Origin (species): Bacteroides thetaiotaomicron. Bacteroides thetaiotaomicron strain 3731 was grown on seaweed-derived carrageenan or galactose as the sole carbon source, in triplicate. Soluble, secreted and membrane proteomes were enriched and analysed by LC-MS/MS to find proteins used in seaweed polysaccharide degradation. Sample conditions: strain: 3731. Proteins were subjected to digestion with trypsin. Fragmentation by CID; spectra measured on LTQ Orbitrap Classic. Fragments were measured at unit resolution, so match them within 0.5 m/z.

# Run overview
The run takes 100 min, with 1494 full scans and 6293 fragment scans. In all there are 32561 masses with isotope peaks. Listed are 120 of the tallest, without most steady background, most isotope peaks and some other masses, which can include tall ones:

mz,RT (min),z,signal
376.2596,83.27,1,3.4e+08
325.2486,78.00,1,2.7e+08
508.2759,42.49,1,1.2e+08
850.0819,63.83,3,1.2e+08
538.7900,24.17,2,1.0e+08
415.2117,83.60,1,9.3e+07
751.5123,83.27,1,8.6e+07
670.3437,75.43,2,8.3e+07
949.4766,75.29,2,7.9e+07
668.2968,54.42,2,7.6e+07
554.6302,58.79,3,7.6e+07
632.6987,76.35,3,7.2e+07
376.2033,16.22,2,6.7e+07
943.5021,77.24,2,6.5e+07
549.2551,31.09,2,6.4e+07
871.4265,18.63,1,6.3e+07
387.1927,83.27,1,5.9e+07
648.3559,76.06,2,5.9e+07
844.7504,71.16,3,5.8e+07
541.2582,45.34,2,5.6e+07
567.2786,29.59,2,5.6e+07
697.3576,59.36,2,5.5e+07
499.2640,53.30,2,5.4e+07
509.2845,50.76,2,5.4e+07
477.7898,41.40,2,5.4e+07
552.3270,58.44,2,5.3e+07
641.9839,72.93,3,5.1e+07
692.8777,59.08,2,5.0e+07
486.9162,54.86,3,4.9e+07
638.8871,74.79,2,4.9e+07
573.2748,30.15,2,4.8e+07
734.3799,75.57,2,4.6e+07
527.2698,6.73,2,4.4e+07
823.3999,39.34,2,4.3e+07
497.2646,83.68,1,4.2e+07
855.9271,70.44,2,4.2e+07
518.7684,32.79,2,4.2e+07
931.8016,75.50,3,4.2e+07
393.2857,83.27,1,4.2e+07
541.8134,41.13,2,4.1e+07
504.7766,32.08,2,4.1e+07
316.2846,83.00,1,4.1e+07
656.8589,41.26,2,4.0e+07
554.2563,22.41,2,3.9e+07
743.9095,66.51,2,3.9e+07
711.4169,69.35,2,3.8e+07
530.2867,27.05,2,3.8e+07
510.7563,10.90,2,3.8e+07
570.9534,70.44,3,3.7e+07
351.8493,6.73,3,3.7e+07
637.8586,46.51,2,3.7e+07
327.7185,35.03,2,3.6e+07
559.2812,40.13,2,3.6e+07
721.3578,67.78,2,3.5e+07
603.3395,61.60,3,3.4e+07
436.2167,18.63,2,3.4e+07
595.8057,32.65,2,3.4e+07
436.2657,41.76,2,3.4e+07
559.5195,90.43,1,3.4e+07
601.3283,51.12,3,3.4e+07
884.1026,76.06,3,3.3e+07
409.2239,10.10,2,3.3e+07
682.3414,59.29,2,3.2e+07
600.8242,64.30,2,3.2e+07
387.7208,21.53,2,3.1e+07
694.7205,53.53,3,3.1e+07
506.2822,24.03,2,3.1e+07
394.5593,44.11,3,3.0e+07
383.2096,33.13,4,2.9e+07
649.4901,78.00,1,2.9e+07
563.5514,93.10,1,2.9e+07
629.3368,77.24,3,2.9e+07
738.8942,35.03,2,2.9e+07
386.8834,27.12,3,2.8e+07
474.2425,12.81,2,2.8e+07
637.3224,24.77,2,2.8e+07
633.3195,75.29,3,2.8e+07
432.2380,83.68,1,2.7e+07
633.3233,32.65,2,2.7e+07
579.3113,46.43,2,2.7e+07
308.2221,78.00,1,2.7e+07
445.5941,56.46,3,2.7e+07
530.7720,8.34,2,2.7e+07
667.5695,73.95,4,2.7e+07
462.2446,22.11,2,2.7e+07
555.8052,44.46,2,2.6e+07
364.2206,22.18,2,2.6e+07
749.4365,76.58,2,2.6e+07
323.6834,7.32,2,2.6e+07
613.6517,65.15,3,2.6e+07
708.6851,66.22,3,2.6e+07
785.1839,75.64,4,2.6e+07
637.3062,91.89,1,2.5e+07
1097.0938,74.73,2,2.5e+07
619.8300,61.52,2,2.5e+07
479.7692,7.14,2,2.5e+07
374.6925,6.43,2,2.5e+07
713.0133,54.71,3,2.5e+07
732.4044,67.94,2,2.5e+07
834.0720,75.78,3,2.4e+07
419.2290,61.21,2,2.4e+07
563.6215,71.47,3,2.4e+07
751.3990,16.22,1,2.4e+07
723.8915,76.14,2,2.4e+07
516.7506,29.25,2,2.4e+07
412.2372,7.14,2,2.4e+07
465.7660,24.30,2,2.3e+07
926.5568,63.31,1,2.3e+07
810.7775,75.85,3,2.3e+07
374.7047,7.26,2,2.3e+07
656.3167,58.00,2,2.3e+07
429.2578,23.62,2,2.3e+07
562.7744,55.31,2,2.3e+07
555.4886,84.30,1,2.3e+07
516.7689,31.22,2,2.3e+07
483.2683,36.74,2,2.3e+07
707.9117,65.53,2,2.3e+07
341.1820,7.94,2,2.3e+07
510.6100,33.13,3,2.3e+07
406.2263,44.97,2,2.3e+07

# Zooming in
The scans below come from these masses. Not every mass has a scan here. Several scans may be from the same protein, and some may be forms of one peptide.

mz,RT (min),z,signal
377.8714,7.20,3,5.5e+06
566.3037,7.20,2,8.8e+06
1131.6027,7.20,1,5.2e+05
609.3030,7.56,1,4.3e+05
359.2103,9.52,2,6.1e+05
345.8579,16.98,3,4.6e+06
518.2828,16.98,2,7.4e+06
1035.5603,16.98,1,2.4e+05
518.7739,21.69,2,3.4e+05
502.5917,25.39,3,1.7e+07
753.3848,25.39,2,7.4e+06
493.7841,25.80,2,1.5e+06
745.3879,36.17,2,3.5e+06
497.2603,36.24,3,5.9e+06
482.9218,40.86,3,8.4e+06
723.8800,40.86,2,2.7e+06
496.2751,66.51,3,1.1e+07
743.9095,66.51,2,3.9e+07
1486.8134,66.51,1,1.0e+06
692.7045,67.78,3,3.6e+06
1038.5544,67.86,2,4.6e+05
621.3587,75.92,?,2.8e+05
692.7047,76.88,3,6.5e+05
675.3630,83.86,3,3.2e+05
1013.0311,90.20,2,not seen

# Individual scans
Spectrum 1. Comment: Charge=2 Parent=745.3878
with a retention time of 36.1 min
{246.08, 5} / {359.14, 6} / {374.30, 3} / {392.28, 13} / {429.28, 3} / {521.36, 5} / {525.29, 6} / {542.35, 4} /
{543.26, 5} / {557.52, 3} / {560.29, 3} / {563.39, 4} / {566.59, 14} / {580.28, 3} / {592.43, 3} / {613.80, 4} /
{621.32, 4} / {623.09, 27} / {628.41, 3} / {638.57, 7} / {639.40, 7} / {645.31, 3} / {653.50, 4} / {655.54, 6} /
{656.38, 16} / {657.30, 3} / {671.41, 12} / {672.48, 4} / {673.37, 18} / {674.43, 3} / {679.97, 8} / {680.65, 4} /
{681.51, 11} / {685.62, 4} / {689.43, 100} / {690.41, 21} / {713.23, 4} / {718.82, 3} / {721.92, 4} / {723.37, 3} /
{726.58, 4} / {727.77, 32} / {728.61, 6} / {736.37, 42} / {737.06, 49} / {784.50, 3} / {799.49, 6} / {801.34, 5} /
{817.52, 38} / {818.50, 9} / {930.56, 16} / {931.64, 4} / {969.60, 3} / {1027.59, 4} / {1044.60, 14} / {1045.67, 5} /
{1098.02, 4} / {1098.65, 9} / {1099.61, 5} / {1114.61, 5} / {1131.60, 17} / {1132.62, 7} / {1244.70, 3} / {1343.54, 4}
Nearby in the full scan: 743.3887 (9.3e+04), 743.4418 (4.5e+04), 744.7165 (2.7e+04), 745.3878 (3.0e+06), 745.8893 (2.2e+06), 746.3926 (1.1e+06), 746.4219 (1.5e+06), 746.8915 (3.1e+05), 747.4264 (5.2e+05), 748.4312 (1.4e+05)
Likeliest peptide: MNLSNLKPAEGSTK
Assignment confidence: secure, 99%
Protein: Large ribosomal subunit protein uL15 (rplO, Q8A495)
Matched peaks: 246.08 (b2), 359.14 (b3), 374.30 (y4-H2O), 392.28 (y4), 429.28 (b4-NH3), 521.36 (y5), 542.35 (b5-H2O), 543.26 (b5-NH3), 560.29 (b5), 566.59 (y11^2+), 592.43 (y6), 623.09 (y12^2+), 645.31 (a6), 656.38 (b6-NH3), 657.30 (b6-NH3 13C), 671.41 (y7-H2O), 672.48 (y7-H2O 13C), 673.37 (b6), 674.43 (b6 13C), 679.97 (y13^2+), 689.43 (y7), 690.41 (y7 13C), 736.37 (p-H2O^2+), 784.50 (b7-NH3), 799.49 (y8-H2O), 801.34 (b7), 817.52 (y8), 818.50 (y8 13C), 930.56 (y9), 931.64 (y9 13C), 969.60 (b9), 1027.59 (y10-NH3), 1044.60 (y10), 1045.67 (y10 13C), 1098.65 (b10), 1099.61 (b10 13C), 1114.61 (y11-NH3), 1131.60 (y11), 1132.62 (y11 13C), 1244.70 (y12)

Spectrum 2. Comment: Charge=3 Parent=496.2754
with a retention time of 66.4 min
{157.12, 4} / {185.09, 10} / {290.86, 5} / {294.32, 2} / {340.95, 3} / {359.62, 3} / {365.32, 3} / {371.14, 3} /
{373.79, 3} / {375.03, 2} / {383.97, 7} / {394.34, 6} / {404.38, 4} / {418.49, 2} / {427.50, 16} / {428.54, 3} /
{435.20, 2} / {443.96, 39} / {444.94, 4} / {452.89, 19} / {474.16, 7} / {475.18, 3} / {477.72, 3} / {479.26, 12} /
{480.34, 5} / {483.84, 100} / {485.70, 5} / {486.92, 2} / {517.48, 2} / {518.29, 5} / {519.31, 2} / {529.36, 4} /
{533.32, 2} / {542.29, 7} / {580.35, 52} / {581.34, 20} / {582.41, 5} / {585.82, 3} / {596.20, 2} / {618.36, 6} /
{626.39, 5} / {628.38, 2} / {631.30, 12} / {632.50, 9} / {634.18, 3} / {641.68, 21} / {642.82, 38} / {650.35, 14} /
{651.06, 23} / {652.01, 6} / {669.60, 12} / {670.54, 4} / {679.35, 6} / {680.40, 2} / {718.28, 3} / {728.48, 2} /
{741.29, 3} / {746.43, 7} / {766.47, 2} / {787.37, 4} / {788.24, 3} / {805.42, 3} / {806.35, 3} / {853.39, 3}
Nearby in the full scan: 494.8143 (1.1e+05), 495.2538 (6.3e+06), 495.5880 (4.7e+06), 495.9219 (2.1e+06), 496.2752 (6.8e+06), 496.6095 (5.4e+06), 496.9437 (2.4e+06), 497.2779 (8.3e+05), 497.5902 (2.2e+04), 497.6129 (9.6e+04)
Likeliest peptide: AINLDTIQTLADAK
Assignment confidence: probable, 90%
Protein: Large ribosomal subunit protein uL15 (rplO, Q8A495)
Matched peaks: 157.12 (a2), 185.09 (b2), 373.79 (y7^2+), 618.36 (y6), 628.38 (b6), 642.82 (y12-H2O^2+), 741.29 (b7), 746.43 (y7)

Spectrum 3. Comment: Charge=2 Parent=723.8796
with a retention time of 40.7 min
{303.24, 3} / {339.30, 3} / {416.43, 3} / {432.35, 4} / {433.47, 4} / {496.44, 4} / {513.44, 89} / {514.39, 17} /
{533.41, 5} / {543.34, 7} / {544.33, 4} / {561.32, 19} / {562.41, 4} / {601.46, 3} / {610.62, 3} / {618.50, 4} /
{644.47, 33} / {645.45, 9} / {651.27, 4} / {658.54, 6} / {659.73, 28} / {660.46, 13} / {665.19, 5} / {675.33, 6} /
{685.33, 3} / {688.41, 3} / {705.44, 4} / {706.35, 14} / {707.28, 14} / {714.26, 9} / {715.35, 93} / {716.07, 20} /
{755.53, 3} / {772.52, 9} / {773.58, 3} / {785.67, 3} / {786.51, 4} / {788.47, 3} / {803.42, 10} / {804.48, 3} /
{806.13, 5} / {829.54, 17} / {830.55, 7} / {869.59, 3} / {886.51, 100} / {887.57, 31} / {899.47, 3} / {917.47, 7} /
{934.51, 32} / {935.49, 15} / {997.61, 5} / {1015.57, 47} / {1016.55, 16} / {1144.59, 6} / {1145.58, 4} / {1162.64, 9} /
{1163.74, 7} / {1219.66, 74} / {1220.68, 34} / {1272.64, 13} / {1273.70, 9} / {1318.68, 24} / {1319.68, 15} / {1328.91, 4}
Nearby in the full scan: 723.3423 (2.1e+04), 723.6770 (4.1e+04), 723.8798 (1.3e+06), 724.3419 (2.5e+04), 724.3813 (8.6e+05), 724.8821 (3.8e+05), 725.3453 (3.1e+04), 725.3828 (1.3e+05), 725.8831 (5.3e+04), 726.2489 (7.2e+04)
Likeliest peptide: KVGFEGGQMPLQR
Assignment confidence: secure, 99%
Protein: Large ribosomal subunit protein uL15 (rplO, Q8A495)
Matched peaks: 303.24 (y2), 416.43 (y3), 432.35 (b4), 496.44 (y4-NH3), 513.44 (y4), 514.39 (y4 13C), 533.41 (a5), 543.34 (b5-H2O), 561.32 (b5), 562.41 (b5 13C), 618.50 (b6), 644.47 (y5), 645.45 (y5 13C), 675.33 (b7), 715.35 (p-H2O^2+), 755.53 (y6-NH3), 772.52 (y6), 773.58 (y6 13C), 786.51 (b8-NH3), 803.42 (b8), 804.48 (b8 13C), 829.54 (y7), 830.55 (y7 13C), 869.59 (y8-NH3), 886.51 (y8), 887.57 (y8 13C), 917.47 (b9-NH3), 934.51 (b9), 935.49 (b9 13C), 997.61 (y9-H2O), 1015.57 (y9), 1016.55 (y9 13C), 1162.64 (y10), 1163.74 (y10 13C), 1219.66 (y11), 1220.68 (y11 13C), 1272.64 (b12), 1273.70 (b12 13C), 1318.68 (y12), 1319.68 (y12 13C)

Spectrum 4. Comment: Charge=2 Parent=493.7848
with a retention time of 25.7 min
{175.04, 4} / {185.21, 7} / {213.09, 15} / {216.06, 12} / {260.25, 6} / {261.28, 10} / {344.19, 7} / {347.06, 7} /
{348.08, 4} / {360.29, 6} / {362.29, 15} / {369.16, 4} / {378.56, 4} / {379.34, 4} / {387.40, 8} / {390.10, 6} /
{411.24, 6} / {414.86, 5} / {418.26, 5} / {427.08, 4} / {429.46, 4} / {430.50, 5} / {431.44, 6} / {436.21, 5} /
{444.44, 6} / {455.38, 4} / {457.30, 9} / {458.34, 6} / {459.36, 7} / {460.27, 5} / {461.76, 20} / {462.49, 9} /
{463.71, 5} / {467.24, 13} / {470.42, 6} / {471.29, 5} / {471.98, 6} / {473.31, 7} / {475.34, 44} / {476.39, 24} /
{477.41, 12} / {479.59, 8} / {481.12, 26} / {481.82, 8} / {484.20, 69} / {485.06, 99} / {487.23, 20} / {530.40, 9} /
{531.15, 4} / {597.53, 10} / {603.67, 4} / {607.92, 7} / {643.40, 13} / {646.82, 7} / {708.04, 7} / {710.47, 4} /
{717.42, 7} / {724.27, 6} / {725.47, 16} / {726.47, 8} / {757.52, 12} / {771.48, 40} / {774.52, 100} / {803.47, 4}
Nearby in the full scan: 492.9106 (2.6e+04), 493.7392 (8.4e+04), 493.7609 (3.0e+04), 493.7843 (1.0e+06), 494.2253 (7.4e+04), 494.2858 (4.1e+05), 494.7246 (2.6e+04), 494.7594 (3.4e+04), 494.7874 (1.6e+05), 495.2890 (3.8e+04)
Likeliest peptide: VLGNGALTNK
Assignment confidence: secure, 99%
Protein: Large ribosomal subunit protein uL15 (rplO, Q8A495)
Matched peaks: 185.21 (a2), 213.09 (b2), 261.28 (y2), 362.29 (y3), 457.30 (y4-H2O), 475.34 (y4), 485.06 (p-H2O^2+), 717.42 (y7), 757.52 (y8-NH3), 774.52 (y8)

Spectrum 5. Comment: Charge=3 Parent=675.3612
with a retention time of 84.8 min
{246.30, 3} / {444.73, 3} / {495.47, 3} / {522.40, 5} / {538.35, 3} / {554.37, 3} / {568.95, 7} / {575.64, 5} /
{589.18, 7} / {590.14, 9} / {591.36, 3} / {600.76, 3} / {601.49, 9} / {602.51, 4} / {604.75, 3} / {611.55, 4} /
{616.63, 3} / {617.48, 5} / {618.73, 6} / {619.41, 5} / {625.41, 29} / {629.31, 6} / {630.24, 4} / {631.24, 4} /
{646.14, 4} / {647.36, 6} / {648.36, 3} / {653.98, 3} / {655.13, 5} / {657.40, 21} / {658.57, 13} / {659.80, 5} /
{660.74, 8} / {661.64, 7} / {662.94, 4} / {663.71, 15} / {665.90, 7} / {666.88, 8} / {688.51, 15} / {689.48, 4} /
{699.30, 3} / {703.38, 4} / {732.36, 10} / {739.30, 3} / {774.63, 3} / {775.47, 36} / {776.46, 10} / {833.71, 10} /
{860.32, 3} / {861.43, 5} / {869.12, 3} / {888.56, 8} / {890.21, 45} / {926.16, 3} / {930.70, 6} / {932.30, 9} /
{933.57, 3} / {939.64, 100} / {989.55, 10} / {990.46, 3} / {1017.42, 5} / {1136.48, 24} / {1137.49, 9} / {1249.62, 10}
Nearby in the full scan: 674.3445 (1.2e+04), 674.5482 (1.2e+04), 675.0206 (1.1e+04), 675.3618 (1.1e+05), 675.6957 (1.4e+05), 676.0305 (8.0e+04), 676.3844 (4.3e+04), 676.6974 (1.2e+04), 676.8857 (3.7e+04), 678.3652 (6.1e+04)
Likeliest peptide: VGISDFIEAGFISSNQLVK
Assignment confidence: secure, 99%
Protein: Large ribosomal subunit protein uL15 (rplO, Q8A495)
Matched peaks: 246.30 (y2), 495.47 (b10^2+), 568.95 (b11^2+), 601.49 (y5), 602.51 (y5 13C), 619.41 (b6), 625.41 (b12^2+), 688.51 (y6), 689.48 (y6 13C), 732.36 (b7), 775.47 (y7), 776.46 (y7 13C), 833.71 (b16^2+), 861.43 (b8), 888.56 (y8), 890.21 (b17^2+), 932.30 (b9), 939.64 (b18^2+), 989.55 (b10), 990.46 (b10 13C), 1136.48 (b11), 1137.49 (b11 13C), 1249.62 (b12)

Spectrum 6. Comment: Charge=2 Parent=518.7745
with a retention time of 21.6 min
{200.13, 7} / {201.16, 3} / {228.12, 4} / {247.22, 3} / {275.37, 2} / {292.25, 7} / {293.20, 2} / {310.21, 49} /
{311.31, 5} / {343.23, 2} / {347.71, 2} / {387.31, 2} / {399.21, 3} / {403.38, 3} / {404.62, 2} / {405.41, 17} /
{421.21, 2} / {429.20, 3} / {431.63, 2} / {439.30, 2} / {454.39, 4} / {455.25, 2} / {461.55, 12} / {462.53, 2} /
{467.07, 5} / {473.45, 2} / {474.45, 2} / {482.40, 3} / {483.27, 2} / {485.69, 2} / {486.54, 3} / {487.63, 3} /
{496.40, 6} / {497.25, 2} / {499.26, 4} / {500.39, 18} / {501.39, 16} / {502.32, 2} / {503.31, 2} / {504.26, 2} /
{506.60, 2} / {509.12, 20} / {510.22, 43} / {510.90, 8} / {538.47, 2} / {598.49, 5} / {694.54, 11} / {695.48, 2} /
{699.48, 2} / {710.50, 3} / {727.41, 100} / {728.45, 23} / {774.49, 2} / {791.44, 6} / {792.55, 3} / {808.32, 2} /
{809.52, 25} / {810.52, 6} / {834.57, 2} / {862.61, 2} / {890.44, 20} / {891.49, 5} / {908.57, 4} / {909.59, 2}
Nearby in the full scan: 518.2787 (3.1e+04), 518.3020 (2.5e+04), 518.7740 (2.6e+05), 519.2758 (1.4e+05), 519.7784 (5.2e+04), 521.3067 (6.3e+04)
Likeliest peptide: NIN(+0.98)RVEYK
Assignment confidence: probable, 95%
Protein: Large ribosomal subunit protein uL15 (rplO, Q8A495)
Matched peaks: 200.13 (a2), 228.12 (b2), 292.25 (y2-H2O), 310.21 (y2), 343.23 (b3), 347.71 (y5^2+), 405.41 (y6^2+), 439.30 (y3), 499.26 (b4), 510.22 (p-H2O^2+), 598.49 (b5), 694.54 (y5), 695.48 (y5 13C), 727.41 (b6), 728.45 (b6 13C), 791.44 (y6-H2O), 792.55 (y6-H2O 13C), 809.52 (y6), 810.52 (y6 13C), 890.44 (b7), 891.49 (b7 13C)

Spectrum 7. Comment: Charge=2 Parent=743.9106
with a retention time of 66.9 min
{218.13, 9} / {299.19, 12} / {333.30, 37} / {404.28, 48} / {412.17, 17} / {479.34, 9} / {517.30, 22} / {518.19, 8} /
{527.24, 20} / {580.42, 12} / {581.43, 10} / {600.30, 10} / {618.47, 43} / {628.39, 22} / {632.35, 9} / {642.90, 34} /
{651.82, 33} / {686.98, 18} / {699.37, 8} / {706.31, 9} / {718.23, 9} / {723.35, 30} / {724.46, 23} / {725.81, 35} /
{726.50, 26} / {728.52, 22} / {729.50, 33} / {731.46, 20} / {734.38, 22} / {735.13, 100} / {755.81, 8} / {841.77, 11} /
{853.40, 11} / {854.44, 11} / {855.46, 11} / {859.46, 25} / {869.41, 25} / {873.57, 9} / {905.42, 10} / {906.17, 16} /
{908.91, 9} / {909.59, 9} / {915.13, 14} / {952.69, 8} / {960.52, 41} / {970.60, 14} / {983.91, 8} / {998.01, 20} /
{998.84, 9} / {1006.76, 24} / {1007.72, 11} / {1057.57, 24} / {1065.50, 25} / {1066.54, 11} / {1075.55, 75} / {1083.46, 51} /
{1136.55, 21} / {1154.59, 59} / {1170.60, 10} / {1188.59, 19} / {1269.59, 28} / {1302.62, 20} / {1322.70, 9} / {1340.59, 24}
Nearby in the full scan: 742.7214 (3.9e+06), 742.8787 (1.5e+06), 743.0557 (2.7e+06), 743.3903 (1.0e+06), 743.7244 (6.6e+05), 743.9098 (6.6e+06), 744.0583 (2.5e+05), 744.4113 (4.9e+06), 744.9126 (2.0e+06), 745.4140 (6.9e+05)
Likeliest peptide: AINLDTIQTLADAK
Assignment confidence: secure, 99%
Protein: Large ribosomal subunit protein uL15 (rplO, Q8A495)
Matched peaks: 218.13 (y2), 299.19 (b3), 333.30 (y3), 404.28 (y4), 412.17 (b4), 517.30 (y5), 518.19 (y5 13C), 527.24 (b5), 600.30 (a6 or y6-H2O), 618.47 (y6), 628.39 (b6), 651.82 (y12^2+), 723.35 (b7-H2O), 735.13 (p-H2O^2+), 859.46 (y8), 869.41 (b8), 960.52 (y9), 970.60 (b9), 1057.57 (y10-H2O), 1065.50 (b10-H2O), 1075.55 (y10), 1083.46 (b10), 1136.55 (b11-H2O), 1154.59 (b11), 1170.60 (y11-H2O), 1188.59 (y11), 1269.59 (b12), 1302.62 (y12), 1322.70 (b13-H2O), 1340.59 (b13)

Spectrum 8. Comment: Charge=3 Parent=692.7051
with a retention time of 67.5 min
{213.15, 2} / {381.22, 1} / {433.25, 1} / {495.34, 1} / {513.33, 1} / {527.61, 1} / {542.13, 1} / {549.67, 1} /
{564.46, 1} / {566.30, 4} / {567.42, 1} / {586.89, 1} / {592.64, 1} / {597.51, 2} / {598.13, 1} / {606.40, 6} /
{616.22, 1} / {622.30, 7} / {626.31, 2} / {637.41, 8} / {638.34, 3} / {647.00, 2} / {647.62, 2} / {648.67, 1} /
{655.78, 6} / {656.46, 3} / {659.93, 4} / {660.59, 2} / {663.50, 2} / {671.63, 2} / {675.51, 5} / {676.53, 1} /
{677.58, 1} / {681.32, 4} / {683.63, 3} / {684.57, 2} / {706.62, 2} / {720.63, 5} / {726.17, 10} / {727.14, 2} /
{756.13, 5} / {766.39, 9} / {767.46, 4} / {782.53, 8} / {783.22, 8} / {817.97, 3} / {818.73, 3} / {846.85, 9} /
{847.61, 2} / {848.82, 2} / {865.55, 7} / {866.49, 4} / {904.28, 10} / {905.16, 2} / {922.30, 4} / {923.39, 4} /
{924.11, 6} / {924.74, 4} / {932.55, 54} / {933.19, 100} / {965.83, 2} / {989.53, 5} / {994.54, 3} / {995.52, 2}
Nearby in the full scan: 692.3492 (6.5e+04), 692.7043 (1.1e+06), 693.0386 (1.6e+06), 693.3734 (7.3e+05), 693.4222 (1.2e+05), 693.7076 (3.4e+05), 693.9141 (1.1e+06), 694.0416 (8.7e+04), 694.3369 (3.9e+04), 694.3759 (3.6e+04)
Likeliest peptide: VLGN(+0.98)GALTNKLEVEANAFSK
Assignment confidence: probable, 90%
Protein: Large ribosomal subunit protein uL15 (rplO, Q8A495)
Matched peaks: 566.30 (y5), 567.42 (y5 13C), 606.40 (b12^2+), 626.31 (b7), 637.41 (y6), 638.34 (y6 13C), 675.51 (y12^2+), 720.63 (b14^2+), 726.17 (y13^2+), 756.13 (b15^2+), 766.39 (y7), 767.46 (y7 13C), 782.53 (y14^2+), 817.97 (y15^2+), 846.85 (y16^2+), 865.55 (y8), 866.49 (y8 13C), 904.28 (y17^2+), 922.30 (b18^2+), 932.55 (y18^2+), 965.83 (b19^2+), 994.54 (y9), 995.52 (y9 13C)

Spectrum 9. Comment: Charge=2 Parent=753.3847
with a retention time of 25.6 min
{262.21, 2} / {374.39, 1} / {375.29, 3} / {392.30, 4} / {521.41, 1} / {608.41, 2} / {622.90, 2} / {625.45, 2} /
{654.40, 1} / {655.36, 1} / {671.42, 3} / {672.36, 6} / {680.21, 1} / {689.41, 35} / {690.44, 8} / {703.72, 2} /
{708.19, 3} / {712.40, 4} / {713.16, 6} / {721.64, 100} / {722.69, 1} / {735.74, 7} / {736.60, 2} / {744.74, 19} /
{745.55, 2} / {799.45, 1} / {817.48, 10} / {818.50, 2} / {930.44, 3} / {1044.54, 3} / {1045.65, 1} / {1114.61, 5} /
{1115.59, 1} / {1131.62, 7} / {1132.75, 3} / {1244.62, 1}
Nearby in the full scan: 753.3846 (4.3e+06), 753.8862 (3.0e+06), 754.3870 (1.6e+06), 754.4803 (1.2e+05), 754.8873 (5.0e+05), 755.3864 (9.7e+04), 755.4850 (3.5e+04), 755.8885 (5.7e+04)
Against scan 1, the neutral mass is about 15.99 Da heavier. Shared peaks include scan 1's y4, y9, y10 and y11.
Likeliest peptide: M(+15.99)NLSNLKPAEGSTK
Assignment confidence: secure, 99%
Protein: Large ribosomal subunit protein uL15 (rplO, Q8A495)
Matched peaks: 392.30 (y4), 689.41 (y7 or b6), 744.74 (p-H2O^2+), 817.48 (y8 or b7), 930.44 (y9), 1044.54 (y10), 1045.65 (y10 13C), 1131.62 (y11), 1132.75 (y11 13C)

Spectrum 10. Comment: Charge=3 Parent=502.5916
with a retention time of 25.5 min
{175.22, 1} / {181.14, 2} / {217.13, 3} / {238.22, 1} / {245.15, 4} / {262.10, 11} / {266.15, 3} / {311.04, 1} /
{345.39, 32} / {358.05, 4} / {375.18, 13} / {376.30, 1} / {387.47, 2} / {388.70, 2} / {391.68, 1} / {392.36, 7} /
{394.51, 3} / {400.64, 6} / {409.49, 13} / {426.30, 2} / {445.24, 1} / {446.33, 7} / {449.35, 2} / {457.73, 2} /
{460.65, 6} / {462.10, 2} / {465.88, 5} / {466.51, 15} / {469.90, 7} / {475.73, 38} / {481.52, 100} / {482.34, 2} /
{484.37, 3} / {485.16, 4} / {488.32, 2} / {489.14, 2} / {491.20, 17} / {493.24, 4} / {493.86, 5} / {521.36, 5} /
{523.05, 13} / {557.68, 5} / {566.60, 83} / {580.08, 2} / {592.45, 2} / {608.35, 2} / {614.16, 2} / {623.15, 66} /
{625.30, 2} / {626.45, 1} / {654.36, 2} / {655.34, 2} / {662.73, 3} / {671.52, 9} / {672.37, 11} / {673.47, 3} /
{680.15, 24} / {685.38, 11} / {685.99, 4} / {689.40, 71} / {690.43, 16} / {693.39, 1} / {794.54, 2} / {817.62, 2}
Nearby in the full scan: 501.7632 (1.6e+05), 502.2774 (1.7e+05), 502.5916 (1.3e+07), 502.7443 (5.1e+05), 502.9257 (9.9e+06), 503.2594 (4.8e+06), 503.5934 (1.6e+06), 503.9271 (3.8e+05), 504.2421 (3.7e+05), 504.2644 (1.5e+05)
Relative to scan 1, this peptide measures about 15.99 Da heavier. Shared peaks include that scan's y4, y5, y6, y11^2+, y12^2+ and y13^2+. Moved by the same mass: scan 1's b2 to 262.10, b3 to 375.18.
Likeliest peptide: M(+15.99)NLSNLKPAEGSTK
Assignment confidence: secure, 99%
Protein: Large ribosomal subunit protein uL15 (rplO, Q8A495)
Matched peaks: 245.15 (b2-NH3), 262.10 (b2), 345.39 (y7^2+), 375.18 (b3), 376.30 (b3 13C), 392.36 (y4), 409.49 (y8^2+ or b7^2+), 465.88 (y9^2+), 493.24 (b9^2+), 521.36 (y5), 523.05 (y10^2+), 566.60 (y11^2+), 592.45 (y6), 623.15 (y12^2+), 672.37 (b6-NH3 or y7-NH3), 680.15 (y13^2+), 689.40 (y7 or b6)

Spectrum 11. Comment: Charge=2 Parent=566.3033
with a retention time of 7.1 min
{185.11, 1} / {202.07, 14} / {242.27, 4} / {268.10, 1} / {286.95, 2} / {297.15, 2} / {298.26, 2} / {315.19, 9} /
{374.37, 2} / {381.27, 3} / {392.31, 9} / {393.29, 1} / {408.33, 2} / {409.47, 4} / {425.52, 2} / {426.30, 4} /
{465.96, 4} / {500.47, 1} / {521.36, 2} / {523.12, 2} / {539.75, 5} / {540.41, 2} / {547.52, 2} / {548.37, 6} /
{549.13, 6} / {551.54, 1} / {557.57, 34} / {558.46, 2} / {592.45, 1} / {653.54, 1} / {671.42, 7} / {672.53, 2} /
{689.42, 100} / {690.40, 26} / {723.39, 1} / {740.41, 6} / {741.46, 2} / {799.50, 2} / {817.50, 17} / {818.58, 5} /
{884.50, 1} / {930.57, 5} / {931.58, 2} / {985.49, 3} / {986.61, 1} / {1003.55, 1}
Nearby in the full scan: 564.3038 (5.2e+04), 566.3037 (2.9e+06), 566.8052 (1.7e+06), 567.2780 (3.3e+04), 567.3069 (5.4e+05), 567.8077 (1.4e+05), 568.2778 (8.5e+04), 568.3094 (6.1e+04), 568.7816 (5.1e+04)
Relative to scan 1, the neutral mass is about 358.17 Da lighter. The peaks in common include scan 1's y4, y5, y7, y8 and y9. Shifted by that mass: that scan's b5 to 202.07 (b2 here), b6 to 315.19 (b3 here), b10 to 740.41 (b7 here).
Likeliest peptide: SNLKPAEGSTK
Assignment confidence: secure, 99%
Protein: Large ribosomal subunit protein uL15 (rplO, Q8A495)
Matched peaks: 185.11 (b2-NH3), 202.07 (b2), 315.19 (b3), 374.37 (y4-H2O), 392.31 (y4), 393.29 (y4 13C), 409.47 (y8^2+), 426.30 (b4-NH3), 465.96 (y9^2+), 521.36 (y5), 540.41 (b5), 557.57 (p-H2O^2+), 671.42 (y7-H2O), 672.53 (y7-H2O 13C), 689.42 (y7), 690.40 (y7 13C), 740.41 (b7), 741.46 (b7 13C), 799.50 (y8-H2O), 817.50 (y8), 818.58 (y8 13C), 884.50 (b9), 930.57 (y9), 931.58 (y9 13C), 985.49 (b10), 986.61 (b10 13C)

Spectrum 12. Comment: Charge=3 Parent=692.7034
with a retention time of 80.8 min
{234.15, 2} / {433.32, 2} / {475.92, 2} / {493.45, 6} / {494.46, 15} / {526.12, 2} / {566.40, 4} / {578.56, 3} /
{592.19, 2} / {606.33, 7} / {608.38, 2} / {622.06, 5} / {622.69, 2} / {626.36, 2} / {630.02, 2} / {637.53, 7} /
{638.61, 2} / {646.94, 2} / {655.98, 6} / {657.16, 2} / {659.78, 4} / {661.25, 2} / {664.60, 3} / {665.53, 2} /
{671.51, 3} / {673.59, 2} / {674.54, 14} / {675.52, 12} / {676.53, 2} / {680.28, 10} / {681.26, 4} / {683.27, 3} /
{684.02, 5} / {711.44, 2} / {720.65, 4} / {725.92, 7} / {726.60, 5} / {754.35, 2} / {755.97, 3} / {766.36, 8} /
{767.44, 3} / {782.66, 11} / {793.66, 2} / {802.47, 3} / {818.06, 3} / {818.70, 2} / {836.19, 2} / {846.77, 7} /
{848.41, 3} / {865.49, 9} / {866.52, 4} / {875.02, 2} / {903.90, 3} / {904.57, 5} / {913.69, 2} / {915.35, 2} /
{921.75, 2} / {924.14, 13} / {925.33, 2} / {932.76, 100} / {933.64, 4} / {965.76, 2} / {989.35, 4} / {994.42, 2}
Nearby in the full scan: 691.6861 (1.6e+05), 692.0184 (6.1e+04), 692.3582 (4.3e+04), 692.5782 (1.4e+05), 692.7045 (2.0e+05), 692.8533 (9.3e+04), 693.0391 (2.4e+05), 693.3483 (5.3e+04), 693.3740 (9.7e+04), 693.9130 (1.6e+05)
Same precursor as scan 8, but 13 min later. The peaks in common include that scan's y6, y7, y8, y9, y13^2+, y14^2+, y15^2+ and y18^2+.
Likeliest peptide: VLGN(+0.98)GALTNKLEVEANAFSK
Assignment confidence: secure, 98%
Protein: Large ribosomal subunit protein uL15 (rplO, Q8A495)
Matched peaks: 566.40 (y5), 608.38 (b7-H2O), 626.36 (b7), 637.53 (y6), 638.61 (y6 13C), 655.98 (b13^2+), 720.65 (b14^2+), 725.92 (y13^2+), 755.97 (b15^2+), 766.36 (y7), 767.44 (y7 13C), 782.66 (y14^2+), 818.06 (y15^2+), 865.49 (y8), 866.52 (y8 13C), 932.76 (y18^2+), 994.42 (y9)

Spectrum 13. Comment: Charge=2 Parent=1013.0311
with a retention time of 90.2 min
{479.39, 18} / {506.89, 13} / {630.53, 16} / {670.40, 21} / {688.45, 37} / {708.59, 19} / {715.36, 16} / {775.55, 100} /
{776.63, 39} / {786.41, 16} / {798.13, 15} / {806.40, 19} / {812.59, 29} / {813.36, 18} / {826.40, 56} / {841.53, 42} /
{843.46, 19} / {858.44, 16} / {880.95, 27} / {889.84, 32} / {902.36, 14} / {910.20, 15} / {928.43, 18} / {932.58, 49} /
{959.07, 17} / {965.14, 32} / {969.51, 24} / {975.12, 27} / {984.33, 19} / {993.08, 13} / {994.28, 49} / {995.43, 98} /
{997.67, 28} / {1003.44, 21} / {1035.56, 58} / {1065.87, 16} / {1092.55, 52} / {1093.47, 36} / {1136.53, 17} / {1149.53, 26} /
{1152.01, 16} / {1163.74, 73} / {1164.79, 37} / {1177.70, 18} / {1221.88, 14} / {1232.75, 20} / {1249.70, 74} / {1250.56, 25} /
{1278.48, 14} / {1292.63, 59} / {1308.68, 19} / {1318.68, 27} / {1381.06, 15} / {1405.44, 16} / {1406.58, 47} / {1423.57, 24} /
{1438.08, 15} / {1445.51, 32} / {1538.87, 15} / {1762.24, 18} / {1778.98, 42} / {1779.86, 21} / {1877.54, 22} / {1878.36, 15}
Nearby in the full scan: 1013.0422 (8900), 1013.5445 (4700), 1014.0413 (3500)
Likeliest peptide: VGISDFIEAGFISSNQLVK picked at isotope +1
Assignment confidence: probable, 90%
Protein: Large ribosomal subunit protein uL15 (rplO, Q8A495)
Matched peaks: 670.40 (y6-H2O), 688.45 (y6), 775.55 (y7), 776.63 (y7 13C), 843.46 (b8-H2O), 932.58 (b9), 1003.44 (p-H2O^2+), 1035.56 (y9), 1092.55 (y10), 1093.47 (y10 13C), 1136.53 (b11), 1163.74 (y11), 1164.79 (y11 13C), 1249.70 (b12), 1250.56 (b12 13C), 1292.63 (y12), 1318.68 (b13-H2O), 1423.57 (b14), 1778.98 (b17), 1779.86 (b17 13C)

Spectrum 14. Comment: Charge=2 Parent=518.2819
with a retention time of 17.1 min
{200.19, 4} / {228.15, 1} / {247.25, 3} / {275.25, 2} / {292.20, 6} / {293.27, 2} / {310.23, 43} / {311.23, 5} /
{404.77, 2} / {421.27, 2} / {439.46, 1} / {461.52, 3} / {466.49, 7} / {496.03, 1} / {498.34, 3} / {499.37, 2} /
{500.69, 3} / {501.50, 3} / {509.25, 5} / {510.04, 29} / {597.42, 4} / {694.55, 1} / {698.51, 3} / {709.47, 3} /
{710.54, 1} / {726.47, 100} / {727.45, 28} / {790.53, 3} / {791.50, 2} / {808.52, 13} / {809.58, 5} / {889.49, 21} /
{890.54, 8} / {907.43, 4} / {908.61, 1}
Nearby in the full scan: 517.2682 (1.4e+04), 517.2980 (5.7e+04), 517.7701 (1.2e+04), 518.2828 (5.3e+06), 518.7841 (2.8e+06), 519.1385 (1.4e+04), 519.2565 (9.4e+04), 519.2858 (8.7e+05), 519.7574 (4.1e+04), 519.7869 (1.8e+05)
Likeliest peptide: NINRVEYK
Assignment confidence: secure, 99%
Protein: Large ribosomal subunit protein uL15 (rplO, Q8A495)
Matched peaks: 200.19 (a2), 228.15 (b2), 292.20 (y2-H2O), 310.23 (y2), 421.27 (y3-H2O), 461.52 (y7^2+), 498.34 (b4), 509.25 (p-H2O^2+), 510.04 (p-NH3^2+), 597.42 (b5), 698.51 (a6), 709.47 (b6-NH3), 710.54 (b6-NH3 13C), 726.47 (b6), 727.45 (b6 13C), 790.53 (y6-H2O), 808.52 (y6), 809.58 (y6 13C), 889.49 (b7), 890.54 (b7 13C)

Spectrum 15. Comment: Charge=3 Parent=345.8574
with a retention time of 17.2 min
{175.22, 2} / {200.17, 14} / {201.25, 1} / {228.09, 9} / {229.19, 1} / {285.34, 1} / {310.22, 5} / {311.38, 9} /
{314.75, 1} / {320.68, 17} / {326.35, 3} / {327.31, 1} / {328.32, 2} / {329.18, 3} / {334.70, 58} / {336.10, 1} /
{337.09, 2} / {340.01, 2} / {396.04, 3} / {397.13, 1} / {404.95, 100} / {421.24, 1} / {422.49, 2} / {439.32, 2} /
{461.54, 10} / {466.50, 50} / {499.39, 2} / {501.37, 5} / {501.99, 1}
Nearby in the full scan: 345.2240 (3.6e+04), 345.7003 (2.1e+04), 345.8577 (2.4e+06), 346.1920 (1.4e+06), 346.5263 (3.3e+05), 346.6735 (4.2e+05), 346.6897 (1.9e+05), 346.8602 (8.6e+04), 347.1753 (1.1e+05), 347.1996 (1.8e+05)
The same neutral mass as scan 14, at another charge and at about the same time. Shared peaks include that scan's b2, y2 and y7^2+.
Likeliest peptide: NINRVEYK
Assignment confidence: secure, 98%
Protein: Large ribosomal subunit protein uL15 (rplO, Q8A495)
Matched peaks: 200.17 (a2), 228.09 (b2), 310.22 (y2), 404.95 (y6^2+), 439.32 (y3), 461.54 (y7^2+)

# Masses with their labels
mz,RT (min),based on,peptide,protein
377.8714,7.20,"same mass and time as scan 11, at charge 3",SNLKPAEGSTK,rplO
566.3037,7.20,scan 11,SNLKPAEGSTK,rplO
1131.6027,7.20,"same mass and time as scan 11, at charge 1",SNLKPAEGSTK,rplO
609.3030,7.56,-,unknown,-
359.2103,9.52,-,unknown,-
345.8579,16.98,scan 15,NINRVEYK,rplO
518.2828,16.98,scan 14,NINRVEYK,rplO
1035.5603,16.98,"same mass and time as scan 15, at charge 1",NINRVEYK,rplO
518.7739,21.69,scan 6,NIN(+0.98)RVEYK,rplO
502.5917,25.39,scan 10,M(+15.99)NLSNLKPAEGSTK,rplO
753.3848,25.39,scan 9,M(+15.99)NLSNLKPAEGSTK,rplO
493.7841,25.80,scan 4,VLGNGALTNK,rplO
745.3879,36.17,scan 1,MNLSNLKPAEGSTK,rplO
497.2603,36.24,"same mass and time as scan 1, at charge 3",MNLSNLKPAEGSTK,rplO
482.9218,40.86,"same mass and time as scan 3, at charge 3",KVGFEGGQMPLQR,rplO
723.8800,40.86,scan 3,KVGFEGGQMPLQR,rplO
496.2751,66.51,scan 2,AINLDTIQTLADAK,rplO
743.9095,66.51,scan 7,AINLDTIQTLADAK,rplO
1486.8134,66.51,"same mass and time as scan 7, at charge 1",AINLDTIQTLADAK,rplO
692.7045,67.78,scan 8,VLGN(+0.98)GALTNKLEVEANAFSK,rplO
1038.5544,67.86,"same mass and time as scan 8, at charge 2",VLGN(+0.98)GALTNKLEVEANAFSK,rplO
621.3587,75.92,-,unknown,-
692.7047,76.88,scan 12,VLGN(+0.98)GALTNKLEVEANAFSK,rplO
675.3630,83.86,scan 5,VGISDFIEAGFISSNQLVK,rplO
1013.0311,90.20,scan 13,VGISDFIEAGFISSNQLVK picked at isotope +1,rplO

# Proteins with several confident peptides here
- Scans 1, 2, 3, 4, 5, 6, 7, 8, 9, 10, 11, 12, 13, 14 and 15: 8 peptides of Large ribosomal subunit protein uL15 (rplO, Q8A495). These scans cover residues 1-14, 47-59, 68-89 and 94-132 of its 148 residues.